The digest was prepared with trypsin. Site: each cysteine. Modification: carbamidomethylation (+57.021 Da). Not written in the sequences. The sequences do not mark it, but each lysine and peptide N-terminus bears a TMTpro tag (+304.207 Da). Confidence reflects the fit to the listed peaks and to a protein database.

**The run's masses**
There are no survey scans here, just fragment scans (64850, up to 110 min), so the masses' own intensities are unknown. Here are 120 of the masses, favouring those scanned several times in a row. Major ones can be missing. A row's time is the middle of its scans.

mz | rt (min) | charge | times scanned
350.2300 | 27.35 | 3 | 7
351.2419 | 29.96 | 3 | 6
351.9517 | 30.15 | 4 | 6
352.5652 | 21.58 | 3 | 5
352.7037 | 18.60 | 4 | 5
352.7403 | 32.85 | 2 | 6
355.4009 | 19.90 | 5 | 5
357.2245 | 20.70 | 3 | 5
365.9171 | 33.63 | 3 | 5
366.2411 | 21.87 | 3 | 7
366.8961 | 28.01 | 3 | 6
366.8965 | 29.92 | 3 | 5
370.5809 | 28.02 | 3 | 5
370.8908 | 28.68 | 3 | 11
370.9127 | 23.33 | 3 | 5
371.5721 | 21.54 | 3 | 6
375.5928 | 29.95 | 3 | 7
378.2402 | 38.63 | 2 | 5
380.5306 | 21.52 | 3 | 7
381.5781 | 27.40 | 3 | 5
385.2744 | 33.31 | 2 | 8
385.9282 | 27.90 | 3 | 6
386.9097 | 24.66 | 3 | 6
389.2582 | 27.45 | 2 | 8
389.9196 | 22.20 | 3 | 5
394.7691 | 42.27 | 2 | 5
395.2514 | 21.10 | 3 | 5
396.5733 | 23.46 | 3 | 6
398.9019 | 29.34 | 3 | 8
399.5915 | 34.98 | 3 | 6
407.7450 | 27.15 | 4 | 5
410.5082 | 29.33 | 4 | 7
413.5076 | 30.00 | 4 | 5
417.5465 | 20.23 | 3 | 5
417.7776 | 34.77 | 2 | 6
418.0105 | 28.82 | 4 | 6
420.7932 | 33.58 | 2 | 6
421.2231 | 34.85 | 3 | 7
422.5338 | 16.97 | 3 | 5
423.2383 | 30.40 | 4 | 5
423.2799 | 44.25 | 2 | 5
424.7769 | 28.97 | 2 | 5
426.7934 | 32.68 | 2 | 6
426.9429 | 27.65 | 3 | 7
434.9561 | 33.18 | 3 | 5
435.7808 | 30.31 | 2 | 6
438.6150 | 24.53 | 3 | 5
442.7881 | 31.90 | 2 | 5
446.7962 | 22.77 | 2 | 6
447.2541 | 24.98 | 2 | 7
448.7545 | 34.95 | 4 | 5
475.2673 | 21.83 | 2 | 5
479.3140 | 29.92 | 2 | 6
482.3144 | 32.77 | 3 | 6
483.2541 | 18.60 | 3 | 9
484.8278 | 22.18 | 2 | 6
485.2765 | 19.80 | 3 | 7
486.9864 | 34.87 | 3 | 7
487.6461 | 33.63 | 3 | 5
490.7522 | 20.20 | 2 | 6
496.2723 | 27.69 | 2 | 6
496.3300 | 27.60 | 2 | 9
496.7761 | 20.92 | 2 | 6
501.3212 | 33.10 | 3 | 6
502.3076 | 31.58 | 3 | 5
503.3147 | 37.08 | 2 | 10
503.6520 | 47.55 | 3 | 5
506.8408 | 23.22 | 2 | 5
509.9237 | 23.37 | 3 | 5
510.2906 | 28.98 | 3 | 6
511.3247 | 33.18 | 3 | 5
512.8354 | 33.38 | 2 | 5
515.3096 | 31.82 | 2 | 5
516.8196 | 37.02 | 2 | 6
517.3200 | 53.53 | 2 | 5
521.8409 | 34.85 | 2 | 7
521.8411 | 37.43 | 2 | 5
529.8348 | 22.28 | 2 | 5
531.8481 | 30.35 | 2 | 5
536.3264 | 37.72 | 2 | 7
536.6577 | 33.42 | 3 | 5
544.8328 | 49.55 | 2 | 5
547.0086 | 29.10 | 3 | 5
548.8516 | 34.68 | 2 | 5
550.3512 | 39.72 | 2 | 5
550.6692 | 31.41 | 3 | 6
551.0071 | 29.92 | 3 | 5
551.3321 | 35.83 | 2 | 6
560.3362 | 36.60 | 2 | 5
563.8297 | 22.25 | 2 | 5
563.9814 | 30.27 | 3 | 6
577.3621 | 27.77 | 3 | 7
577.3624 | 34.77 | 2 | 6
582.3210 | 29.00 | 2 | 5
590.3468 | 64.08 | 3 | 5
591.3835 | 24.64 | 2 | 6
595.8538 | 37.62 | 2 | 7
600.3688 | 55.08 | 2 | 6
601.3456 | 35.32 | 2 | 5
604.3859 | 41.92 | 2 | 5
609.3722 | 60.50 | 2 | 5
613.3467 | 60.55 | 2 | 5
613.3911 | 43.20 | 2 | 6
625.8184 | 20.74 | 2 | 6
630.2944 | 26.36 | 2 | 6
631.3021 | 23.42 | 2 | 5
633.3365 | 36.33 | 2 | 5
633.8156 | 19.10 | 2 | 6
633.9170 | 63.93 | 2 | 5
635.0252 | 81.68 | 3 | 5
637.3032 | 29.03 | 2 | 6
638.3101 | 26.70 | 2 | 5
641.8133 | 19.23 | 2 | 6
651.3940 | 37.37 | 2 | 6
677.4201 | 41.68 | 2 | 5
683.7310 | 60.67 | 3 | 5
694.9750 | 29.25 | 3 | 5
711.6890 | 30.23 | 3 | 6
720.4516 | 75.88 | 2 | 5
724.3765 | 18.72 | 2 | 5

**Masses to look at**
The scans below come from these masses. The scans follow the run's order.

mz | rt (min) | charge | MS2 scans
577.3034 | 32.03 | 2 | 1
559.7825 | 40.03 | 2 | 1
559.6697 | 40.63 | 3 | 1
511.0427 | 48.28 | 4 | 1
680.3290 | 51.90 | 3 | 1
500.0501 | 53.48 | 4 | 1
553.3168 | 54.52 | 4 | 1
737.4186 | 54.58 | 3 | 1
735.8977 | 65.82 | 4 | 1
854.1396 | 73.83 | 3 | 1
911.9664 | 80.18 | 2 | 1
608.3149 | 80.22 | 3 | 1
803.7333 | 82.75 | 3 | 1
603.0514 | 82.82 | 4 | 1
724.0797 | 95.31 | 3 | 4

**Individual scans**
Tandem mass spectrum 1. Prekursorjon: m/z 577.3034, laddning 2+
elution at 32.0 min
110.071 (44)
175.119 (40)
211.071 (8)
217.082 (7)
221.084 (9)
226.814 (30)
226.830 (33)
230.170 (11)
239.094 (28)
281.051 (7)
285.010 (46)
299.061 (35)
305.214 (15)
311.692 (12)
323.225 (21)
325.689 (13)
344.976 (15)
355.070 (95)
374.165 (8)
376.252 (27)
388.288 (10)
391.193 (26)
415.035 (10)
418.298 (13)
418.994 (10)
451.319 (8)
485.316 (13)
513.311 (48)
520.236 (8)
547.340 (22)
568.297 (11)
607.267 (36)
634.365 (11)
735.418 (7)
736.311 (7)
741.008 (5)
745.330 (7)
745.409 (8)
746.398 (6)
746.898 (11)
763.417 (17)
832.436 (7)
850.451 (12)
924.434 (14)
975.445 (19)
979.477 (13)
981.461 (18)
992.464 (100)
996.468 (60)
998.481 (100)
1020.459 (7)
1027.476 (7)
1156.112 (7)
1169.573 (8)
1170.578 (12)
Best candidate: IESESER
Confidence: 99%
Labelled peaks: {"175.12": "y1", "305.21": "cleaved tag", "374.17": "y3-NH3", "391.19": "y3", "418.30": "b1", "520.24": "y4", "547.34": "b2", "568.30": "p-H2O 2+", "607.27": "y5", "735.42": "a4", "736.31": "y6", "745.41": "b4-H2O", "763.42": "b4", "832.44": "b5-H2O", "850.45": "b5"}

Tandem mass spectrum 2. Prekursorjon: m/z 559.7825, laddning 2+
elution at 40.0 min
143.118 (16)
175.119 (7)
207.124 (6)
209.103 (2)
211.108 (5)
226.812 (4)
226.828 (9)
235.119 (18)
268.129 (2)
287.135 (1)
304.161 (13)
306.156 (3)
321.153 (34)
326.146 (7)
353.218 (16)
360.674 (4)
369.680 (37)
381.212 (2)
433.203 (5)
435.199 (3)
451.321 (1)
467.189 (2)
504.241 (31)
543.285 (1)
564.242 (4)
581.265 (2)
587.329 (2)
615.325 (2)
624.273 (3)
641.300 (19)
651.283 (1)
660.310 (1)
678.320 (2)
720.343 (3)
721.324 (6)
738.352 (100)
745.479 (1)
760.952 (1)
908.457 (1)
Best candidate: unknown

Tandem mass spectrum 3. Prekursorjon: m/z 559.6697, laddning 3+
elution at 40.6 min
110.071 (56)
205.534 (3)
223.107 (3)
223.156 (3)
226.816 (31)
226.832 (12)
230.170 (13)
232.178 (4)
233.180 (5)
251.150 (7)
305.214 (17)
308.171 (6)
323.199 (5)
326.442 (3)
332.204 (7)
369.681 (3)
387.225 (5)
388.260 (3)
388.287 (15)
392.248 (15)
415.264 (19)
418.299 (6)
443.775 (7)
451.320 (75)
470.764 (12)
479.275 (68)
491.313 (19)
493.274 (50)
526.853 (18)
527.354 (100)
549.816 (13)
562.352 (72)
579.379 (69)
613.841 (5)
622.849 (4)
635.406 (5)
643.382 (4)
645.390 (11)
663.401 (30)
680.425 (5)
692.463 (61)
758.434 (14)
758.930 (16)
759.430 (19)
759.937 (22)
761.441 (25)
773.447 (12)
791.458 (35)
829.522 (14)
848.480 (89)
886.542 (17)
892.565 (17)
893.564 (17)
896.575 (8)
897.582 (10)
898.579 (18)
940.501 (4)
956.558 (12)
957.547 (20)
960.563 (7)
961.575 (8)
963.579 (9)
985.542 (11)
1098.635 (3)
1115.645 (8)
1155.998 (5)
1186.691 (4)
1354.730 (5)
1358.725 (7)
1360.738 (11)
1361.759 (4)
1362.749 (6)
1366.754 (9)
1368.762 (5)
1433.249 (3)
Best candidate: SVATQGHLQK
Confidence: 99%
Labelled peaks: {"110.07": "immonium H", "223.16": "int HL-CO", "251.15": "int HL", "305.21": "cleaved tag", "308.17": "int GHL", "392.25": "b1", "415.26": "y4 2+", "443.78": "y5 2+", "451.32": "y1", "491.31": "b2", "493.27": "b7 2+", "549.82": "b8 2+", "562.35": "b3", "579.38": "y2", "613.84": "b9 2+", "635.41": "a4", "643.38": "y9 2+", "645.39": "b4-H2O", "663.40": "b4", "692.46": "y3", "773.45": "b5-H2O", "791.46": "b5", "829.52": "y4", "848.48": "b6", "886.54": "y5", "957.55": "a7", "985.54": "b7", "1098.64": "b8", "1115.65": "y7", "1186.69": "y8"}

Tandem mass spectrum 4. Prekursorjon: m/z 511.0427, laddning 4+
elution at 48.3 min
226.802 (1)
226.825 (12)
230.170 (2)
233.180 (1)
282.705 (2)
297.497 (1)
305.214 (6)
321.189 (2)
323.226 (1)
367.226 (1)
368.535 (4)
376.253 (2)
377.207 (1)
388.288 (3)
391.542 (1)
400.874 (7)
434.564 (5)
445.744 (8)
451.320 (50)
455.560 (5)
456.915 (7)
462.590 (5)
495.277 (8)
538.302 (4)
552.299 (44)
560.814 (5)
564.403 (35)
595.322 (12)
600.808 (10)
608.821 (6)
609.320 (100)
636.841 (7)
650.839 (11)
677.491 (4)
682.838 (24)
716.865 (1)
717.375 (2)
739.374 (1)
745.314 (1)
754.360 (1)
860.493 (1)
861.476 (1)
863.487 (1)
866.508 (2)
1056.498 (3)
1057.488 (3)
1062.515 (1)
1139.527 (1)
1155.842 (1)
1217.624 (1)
Best candidate: HRYEVNNM[Oxidation]LLK
Confidence: 99%
Labelled peaks: {"282.71": "y2 2+", "297.50": "b4 3+", "305.21": "cleaved tag", "368.54": "b6 3+", "445.74": "b4 2+", "451.32": "y1", "455.56": "b8 3+", "495.28": "b5 2+", "552.30": "b6 2+", "564.40": "y2", "600.81": "b7-NH3 2+", "609.32": "b7 2+", "677.49": "y3", "682.84": "b8 2+", "739.37": "b9 2+", "1217.62": "b7"}

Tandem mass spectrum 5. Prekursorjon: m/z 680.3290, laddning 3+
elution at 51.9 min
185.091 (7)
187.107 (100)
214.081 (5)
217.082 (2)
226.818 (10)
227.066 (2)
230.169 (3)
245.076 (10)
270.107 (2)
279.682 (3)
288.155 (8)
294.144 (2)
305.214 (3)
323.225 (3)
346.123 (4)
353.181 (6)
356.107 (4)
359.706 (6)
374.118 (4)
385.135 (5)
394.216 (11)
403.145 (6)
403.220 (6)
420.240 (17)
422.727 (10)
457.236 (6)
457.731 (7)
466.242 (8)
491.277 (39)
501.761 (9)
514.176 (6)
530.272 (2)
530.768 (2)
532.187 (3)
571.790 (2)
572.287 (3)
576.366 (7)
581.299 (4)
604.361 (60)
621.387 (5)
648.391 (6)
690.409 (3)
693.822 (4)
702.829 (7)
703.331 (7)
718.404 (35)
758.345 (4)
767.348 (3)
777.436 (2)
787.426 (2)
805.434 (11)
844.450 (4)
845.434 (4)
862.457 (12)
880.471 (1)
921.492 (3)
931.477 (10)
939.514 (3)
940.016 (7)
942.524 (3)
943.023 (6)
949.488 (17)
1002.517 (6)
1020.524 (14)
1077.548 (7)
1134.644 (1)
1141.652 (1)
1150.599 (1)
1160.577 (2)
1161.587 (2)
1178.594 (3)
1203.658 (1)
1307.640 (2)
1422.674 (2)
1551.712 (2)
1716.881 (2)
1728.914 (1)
Best candidate: DALNSGSAGTEDEVTTPA
Confidence: 99%
Labelled peaks: {"187.11": "y2", "217.08": "int ED-CO", "227.07": "int ED-H2O", "245.08": "int ED", "288.16": "y3", "305.21": "cleaved tag", "346.12": "int TED", "356.11": "int EDE-H2O", "374.12": "int EDE", "403.15": "int GTED", "420.24": "b1", "491.28": "b2", "576.37": "a3", "604.36": "b3", "690.41": "a4", "718.40": "b4", "777.44": "a5", "787.43": "b5-H2O", "805.43": "b5", "844.45": "b6-H2O", "845.43": "b6-NH3", "862.46": "b6", "921.49": "a7", "931.48": "b7-H2O", "949.49": "b7", "1002.52": "b8-H2O", "1020.52": "b8", "1077.55": "b9", "1150.60": "a10", "1160.58": "b10-H2O", "1161.59": "b10-H2O iso1", "1178.59": "b10", "1307.64": "b11", "1422.67": "b12", "1551.71": "b13"}

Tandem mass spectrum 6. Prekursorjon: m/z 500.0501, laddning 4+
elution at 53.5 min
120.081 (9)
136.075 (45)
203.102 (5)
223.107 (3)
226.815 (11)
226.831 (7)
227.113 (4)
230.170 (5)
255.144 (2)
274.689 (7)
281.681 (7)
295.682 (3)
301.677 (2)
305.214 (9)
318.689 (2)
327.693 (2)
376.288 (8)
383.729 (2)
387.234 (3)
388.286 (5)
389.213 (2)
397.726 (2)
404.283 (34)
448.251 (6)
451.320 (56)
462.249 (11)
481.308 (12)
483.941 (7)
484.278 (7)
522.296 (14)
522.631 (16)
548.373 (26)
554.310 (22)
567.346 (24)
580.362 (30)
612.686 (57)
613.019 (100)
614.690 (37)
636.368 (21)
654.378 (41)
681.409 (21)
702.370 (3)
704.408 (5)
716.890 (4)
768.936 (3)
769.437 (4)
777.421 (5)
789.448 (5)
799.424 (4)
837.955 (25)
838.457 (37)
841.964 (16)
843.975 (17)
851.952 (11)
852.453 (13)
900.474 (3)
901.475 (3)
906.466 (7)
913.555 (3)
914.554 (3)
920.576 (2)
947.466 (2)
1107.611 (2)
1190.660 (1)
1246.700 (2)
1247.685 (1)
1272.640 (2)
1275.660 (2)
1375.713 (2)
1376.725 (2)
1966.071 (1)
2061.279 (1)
Best candidate: REGFELAVSRPK
Confidence: 99%
Labelled peaks: {"120.08": "immonium F", "274.69": "y2 2+", "295.68": "b2 2+", "305.21": "cleaved tag", "389.21": "b4-NH3 2+", "397.73": "b4 2+", "451.32": "y1", "462.25": "b5 2+", "481.31": "y6 2+", "483.94": "b10 3+", "484.28": "b10 3+ iso1", "548.37": "y2", "554.31": "b7 2+", "704.41": "y10 2+", "716.89": "b10-NH3 2+", "768.94": "y11 2+", "769.44": "y11 2+ iso1", "777.42": "b4-NH3", "906.47": "b5-NH3", "1107.61": "b7"}

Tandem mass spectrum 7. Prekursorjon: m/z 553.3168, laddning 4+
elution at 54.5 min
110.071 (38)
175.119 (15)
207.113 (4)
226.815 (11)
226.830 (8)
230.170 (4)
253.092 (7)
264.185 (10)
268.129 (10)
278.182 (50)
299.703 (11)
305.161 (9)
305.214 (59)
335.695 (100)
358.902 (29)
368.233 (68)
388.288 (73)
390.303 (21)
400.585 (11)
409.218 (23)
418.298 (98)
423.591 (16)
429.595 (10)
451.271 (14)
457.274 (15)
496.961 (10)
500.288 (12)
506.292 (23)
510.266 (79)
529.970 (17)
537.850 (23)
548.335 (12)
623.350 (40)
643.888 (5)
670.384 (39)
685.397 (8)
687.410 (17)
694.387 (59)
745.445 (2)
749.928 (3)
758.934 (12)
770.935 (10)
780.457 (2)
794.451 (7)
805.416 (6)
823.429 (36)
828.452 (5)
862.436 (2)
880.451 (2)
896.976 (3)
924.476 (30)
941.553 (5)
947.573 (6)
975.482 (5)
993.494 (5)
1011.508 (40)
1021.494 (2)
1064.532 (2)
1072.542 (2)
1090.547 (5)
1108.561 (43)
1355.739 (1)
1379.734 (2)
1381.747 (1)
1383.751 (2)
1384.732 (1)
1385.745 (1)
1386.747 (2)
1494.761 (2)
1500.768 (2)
Best candidate: IHDKPSTEAITSFR
Confidence: 99%
Labelled peaks: {"110.07": "immonium H", "175.12": "y1", "253.09": "int HD", "278.18": "b2 2+", "305.16": "y2-NH3", "305.21": "cleaved tag", "335.70": "b3 2+", "368.23": "b4 3+", "390.30": "a1", "400.59": "b5 3+", "409.22": "y3", "418.30": "b1", "429.60": "b6 3+", "506.29": "b8 3+", "510.27": "y4", "529.97": "b9 3+", "548.34": "int DK", "623.35": "y5", "643.89": "b6 2+", "670.38": "b3", "685.40": "int HDK", "694.39": "y6", "749.93": "b8-H2O 2+", "758.93": "b8 2+", "770.94": "y11 2+", "794.45": "b9 2+", "805.42": "y7-H2O", "823.43": "y7", "828.45": "y12 2+", "896.98": "y13 2+", "924.48": "y8", "993.49": "y9-H2O", "1011.51": "y9", "1090.55": "y10-H2O", "1108.56": "y10"}

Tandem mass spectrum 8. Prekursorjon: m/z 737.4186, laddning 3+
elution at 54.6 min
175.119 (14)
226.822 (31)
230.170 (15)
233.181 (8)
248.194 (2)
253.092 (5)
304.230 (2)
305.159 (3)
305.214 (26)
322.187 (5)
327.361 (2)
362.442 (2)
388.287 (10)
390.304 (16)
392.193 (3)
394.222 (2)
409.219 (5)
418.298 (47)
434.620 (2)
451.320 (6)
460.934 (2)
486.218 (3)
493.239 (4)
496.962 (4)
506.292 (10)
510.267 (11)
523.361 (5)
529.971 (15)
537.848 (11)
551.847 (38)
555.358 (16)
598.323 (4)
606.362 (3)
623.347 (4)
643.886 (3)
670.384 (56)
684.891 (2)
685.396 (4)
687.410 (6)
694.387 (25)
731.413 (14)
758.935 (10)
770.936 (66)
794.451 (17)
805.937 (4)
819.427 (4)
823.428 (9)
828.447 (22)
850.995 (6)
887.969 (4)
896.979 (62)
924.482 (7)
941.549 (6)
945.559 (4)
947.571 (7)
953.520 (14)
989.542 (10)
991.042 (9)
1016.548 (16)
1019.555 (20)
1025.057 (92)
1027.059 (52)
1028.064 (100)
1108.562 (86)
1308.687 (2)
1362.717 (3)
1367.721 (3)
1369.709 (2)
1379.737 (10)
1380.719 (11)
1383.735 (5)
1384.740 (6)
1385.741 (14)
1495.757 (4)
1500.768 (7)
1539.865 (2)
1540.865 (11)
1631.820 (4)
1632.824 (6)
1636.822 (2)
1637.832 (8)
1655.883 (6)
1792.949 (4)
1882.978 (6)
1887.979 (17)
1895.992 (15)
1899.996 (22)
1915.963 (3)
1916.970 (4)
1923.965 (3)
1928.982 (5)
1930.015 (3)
The same neutral mass as scan 7, in a different charge state and at about the same time. Recurring here: that scan's y5, y6, y7, y8, y10, y11 2+, y12 2+ and y13 2+.
Best candidate: IHDKPSTEAITSFR
Confidence: 99%
Labelled peaks: {"175.12": "y1", "253.09": "int HD", "305.16": "y2-NH3", "305.21": "cleaved tag", "322.19": "y2", "390.30": "a1", "392.19": "y3-NH3", "409.22": "y3", "418.30": "b1", "486.22": "int PSTEA", "493.24": "y4-NH3", "510.27": "y4", "551.85": "b4 2+", "555.36": "b2", "598.32": "y13 3+", "623.35": "y5", "643.89": "b6 2+", "670.38": "b3", "685.40": "int HDK", "694.39": "y6", "731.41": "p-H2O 3+", "758.94": "b8 2+", "770.94": "y11 2+", "794.45": "b9 2+", "823.43": "y7", "828.45": "y12 2+", "851.00": "b10 2+", "887.97": "y13-H2O 2+", "896.98": "y13 2+", "924.48": "y8", "1108.56": "y10", "1540.87": "y11", "1655.88": "y12", "1792.95": "y13"}

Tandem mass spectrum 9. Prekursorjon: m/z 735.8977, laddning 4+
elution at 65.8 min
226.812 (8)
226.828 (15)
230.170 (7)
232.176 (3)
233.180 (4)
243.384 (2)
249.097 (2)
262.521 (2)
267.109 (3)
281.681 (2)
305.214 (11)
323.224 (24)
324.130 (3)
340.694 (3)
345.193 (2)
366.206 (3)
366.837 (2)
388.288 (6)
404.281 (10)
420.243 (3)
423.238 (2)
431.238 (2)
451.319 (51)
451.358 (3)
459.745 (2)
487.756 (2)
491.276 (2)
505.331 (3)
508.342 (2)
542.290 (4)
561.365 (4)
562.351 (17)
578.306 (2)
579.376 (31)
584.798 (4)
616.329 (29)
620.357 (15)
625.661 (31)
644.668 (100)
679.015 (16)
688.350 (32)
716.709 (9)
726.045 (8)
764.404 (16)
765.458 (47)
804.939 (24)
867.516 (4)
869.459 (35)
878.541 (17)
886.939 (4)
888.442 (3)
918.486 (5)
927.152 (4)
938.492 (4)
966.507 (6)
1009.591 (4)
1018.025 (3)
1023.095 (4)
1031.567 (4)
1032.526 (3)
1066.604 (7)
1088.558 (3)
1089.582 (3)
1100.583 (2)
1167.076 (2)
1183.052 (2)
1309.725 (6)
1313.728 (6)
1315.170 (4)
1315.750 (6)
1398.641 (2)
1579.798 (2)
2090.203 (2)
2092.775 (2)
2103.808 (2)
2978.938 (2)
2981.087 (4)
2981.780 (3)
Best candidate: no confident match

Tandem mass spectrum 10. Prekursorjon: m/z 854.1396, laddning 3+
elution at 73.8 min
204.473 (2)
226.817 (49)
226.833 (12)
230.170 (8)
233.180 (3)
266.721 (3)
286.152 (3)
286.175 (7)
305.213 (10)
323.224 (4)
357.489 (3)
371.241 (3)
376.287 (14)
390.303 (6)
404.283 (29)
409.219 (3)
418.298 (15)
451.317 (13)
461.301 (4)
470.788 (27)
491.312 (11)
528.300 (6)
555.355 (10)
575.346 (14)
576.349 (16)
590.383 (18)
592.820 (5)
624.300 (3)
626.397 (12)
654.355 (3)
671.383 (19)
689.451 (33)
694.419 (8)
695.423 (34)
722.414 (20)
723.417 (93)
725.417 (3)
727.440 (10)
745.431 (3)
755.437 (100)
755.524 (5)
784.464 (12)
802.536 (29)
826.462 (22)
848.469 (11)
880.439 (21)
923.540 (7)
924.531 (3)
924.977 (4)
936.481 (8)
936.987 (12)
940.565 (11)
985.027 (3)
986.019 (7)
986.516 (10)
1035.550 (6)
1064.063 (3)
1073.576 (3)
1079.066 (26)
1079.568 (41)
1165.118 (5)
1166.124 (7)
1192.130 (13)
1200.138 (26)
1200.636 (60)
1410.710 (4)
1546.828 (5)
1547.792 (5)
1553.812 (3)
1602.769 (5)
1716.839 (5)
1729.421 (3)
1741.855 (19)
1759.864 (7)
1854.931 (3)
Best candidate: VSVVIPAYNEEDRLPGTLQR
Confidence: 99%
Labelled peaks: {"286.15": "y2-NH3", "286.18": "int SVV", "305.21": "cleaved tag", "376.29": "a1", "404.28": "b1", "470.79": "y8 2+", "491.31": "b2", "528.30": "y9 2+", "590.38": "b3", "592.82": "y10 2+", "654.36": "y6-NH3", "671.38": "y6", "689.45": "b4", "784.46": "y7", "802.54": "b5", "848.47": "p-NH3 3+", "923.54": "y8-NH3", "936.48": "y16 2+", "936.99": "y16 2+ iso1", "940.57": "y8", "985.03": "b15-H2O 2+", "986.02": "y17 2+", "986.52": "y17 2+ iso1", "1035.55": "y18 2+", "1064.06": "b17-H2O 2+", "1079.07": "y19 2+", "1079.57": "y19 2+ iso1", "1741.86": "y15-NH3", "1854.93": "y16-NH3"}

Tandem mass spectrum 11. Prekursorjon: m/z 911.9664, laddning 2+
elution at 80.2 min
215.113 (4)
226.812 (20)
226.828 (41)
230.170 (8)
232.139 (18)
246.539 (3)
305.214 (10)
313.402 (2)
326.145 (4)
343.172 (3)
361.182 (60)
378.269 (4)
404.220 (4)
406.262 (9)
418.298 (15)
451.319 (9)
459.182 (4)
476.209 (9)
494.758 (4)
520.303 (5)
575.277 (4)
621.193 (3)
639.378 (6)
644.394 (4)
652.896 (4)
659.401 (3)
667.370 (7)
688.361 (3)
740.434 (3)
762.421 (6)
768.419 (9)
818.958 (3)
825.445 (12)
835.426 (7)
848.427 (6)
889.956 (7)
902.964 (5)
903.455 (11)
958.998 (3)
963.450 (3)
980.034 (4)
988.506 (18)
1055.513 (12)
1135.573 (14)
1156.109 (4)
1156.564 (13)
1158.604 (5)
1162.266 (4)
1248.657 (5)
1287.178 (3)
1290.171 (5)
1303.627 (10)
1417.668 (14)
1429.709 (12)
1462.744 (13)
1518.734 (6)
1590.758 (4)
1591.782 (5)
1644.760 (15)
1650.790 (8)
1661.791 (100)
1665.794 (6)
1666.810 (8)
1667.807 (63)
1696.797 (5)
Best candidate: TNFTGYFLVDEGR
Confidence: 99%
Labelled peaks: {"215.11": "y2-NH3", "232.14": "y2", "305.21": "cleaved tag", "343.17": "y3-H2O", "361.18": "y3", "378.27": "a1", "406.26": "b1", "459.18": "y4-NH3", "476.21": "y4", "520.30": "b2", "575.28": "y5", "639.38": "a3", "667.37": "b3", "688.36": "y6", "768.42": "b4", "825.45": "b5", "835.43": "y7", "902.96": "p-H2O 2+", "903.46": "p-NH3 2+", "988.51": "b6", "1055.51": "y9", "1135.57": "b7", "1156.56": "y10", "1248.66": "b8", "1303.63": "y11", "1417.67": "y12", "1462.74": "b10", "1591.78": "b11"}

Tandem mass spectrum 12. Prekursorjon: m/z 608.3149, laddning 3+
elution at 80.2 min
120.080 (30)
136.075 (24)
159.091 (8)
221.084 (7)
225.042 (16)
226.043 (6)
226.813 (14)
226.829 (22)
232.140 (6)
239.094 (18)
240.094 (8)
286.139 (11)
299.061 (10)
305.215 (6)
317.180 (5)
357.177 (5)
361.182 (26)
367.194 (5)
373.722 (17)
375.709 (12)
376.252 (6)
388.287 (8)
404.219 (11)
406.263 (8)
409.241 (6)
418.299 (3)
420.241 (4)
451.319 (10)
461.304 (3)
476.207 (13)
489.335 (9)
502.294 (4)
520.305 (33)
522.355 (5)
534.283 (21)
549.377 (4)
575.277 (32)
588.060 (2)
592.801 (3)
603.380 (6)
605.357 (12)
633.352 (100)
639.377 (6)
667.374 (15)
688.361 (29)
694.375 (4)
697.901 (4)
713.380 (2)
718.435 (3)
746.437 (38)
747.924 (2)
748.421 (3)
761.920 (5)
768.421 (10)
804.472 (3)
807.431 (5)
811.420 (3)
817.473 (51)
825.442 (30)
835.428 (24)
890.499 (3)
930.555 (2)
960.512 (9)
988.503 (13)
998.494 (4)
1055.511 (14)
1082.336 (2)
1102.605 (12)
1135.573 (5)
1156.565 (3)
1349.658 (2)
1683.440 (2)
The same neutral mass as scan 11, at another charge and at about the same time. The peaks in common include that scan's y2, y3, y4, y5, y6, y7, y9 and y10.
Best candidate: TNFTGYFLVDEGR
Confidence: 99%
Labelled peaks: {"120.08": "immonium F", "136.08": "immonium Y", "232.14": "y2", "305.22": "cleaved tag", "361.18": "y3", "406.26": "b1", "476.21": "y4", "502.29": "b2-H2O", "520.31": "b2", "575.28": "y5", "639.38": "a3", "667.37": "b3", "688.36": "y6", "768.42": "b4", "807.43": "b5-H2O", "825.44": "b5", "835.43": "y7", "960.51": "a6", "988.50": "b6", "998.49": "y8", "1055.51": "y9", "1135.57": "b7", "1156.57": "y10"}

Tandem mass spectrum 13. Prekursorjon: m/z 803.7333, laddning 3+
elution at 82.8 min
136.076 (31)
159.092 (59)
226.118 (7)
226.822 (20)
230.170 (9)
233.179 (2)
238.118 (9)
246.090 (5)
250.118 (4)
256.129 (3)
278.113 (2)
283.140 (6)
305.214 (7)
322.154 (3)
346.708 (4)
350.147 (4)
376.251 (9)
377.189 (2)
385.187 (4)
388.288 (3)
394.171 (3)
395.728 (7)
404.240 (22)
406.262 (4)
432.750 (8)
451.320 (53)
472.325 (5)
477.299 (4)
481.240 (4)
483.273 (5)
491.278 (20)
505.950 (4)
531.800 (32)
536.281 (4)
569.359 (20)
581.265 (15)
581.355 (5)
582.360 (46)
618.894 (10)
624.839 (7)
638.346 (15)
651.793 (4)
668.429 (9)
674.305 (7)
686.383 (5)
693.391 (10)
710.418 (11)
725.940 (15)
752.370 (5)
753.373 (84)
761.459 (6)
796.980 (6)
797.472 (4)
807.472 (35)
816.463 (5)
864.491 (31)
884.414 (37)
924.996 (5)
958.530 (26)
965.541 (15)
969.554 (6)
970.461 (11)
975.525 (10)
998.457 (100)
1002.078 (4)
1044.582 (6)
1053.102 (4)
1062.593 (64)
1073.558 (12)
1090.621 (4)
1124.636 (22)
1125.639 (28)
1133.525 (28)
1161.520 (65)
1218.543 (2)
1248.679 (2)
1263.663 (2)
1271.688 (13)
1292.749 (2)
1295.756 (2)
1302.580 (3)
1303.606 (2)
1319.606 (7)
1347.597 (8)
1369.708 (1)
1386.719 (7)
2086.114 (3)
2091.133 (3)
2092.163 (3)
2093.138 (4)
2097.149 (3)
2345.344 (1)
Best candidate: ADFDMNYWPTGPQMK
Confidence: 99%
Labelled peaks: {"136.08": "immonium Y", "159.09": "immonium W", "226.12": "int PQ", "238.12": "int PTG-H2O", "246.09": "int MN", "250.12": "int NY-CO", "256.13": "int PTG", "278.11": "int NY", "283.14": "int GPQ", "305.21": "cleaved tag", "322.15": "int YW-CO", "350.15": "int YW", "376.25": "b1", "385.19": "int WPT", "395.73": "y4-NH3 2+", "404.24": "y4 2+", "432.75": "y5 2+", "451.32": "y1", "481.24": "int PTGPQ", "483.27": "y6 2+", "491.28": "b2", "531.80": "y7 2+", "582.36": "y2", "624.84": "y8 2+", "638.35": "b3", "693.39": "y3-NH3", "710.42": "y3", "753.37": "b4", "807.47": "y4", "864.49": "y5", "884.41": "b5", "965.54": "y6", "970.46": "a6", "998.46": "b6", "1044.58": "y7-H2O", "1062.59": "y7", "1133.53": "a7", "1161.52": "b7", "1248.68": "y8", "1319.61": "a8", "1347.60": "b8"}
Probable co-eluting peptide: TALKDVVDAATNEVVVR/3 at m/z 803.47, with y4 472.33, b2 477.30, y9 958.53, y10 1073.56, y12 1271.69, y13 1386.72

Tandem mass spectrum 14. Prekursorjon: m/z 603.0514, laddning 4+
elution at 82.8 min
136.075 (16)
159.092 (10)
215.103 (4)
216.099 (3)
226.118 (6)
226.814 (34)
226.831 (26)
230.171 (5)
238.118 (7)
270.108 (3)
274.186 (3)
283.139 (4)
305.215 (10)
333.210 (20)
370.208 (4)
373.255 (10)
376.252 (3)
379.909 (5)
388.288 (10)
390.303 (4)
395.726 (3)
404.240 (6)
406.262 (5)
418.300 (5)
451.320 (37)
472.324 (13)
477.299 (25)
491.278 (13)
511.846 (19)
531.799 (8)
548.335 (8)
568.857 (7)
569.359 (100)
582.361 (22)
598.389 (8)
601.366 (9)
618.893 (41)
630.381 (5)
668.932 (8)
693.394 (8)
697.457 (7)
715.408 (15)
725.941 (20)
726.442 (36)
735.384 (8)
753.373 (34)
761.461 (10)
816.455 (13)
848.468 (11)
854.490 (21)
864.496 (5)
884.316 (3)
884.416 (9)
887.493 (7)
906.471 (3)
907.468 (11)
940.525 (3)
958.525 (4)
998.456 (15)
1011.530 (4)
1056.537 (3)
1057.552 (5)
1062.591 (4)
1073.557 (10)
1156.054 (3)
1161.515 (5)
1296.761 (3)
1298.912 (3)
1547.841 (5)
Same neutral mass as scan 13, at another charge and at about the same time. Shared peaks include scan 13's b6, b7, y1, y2, y4 2+, y5, y7 and y7 2+.
Best candidate: ADFDMNYWPTGPQMK
Confidence: 99%
Labelled peaks: {"136.08": "immonium Y", "159.09": "immonium W", "283.14": "int GPQ", "305.22": "cleaved tag", "376.25": "b1", "395.73": "y4-NH3 2+", "404.24": "y4 2+", "451.32": "y1", "491.28": "b2", "531.80": "y7 2+", "582.36": "y2", "693.39": "y3-NH3", "753.37": "b4", "864.50": "y5", "884.42": "b5", "998.46": "b6", "1062.59": "y7", "1161.52": "b7"}

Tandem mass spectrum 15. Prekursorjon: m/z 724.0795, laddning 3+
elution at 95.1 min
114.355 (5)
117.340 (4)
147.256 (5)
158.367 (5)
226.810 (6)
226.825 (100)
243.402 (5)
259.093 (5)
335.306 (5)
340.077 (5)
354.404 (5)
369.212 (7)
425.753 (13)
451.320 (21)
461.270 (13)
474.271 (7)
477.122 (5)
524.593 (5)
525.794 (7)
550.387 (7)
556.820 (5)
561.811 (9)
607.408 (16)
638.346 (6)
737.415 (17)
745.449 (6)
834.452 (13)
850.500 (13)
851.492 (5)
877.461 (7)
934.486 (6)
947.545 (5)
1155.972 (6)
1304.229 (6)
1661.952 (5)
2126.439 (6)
Best candidate: FGEVIAEAIEEAGVK
Confidence: 99%
Labelled peaks: {"451.32": "y1", "550.39": "y2", "607.41": "y3", "638.35": "b3", "737.42": "b4", "850.50": "b5"}

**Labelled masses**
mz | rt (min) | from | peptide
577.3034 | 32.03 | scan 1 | IESESER
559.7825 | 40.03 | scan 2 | unlabelled
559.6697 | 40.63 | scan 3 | SVATQGHLQK
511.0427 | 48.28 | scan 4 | HRYEVNNM[Oxidation]LLK
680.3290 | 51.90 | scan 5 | DALNSGSAGTEDEVTTPA
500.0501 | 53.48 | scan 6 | REGFELAVSRPK
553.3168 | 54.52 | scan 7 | IHDKPSTEAITSFR
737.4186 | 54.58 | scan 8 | IHDKPSTEAITSFR
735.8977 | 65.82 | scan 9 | unlabelled
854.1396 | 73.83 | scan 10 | VSVVIPAYNEEDRLPGTLQR
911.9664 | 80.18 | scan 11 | TNFTGYFLVDEGR
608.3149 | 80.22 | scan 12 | TNFTGYFLVDEGR
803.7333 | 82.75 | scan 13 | ADFDMNYWPTGPQMK
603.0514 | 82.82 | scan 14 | ADFDMNYWPTGPQMK
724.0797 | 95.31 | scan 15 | FGEVIAEAIEEAGVK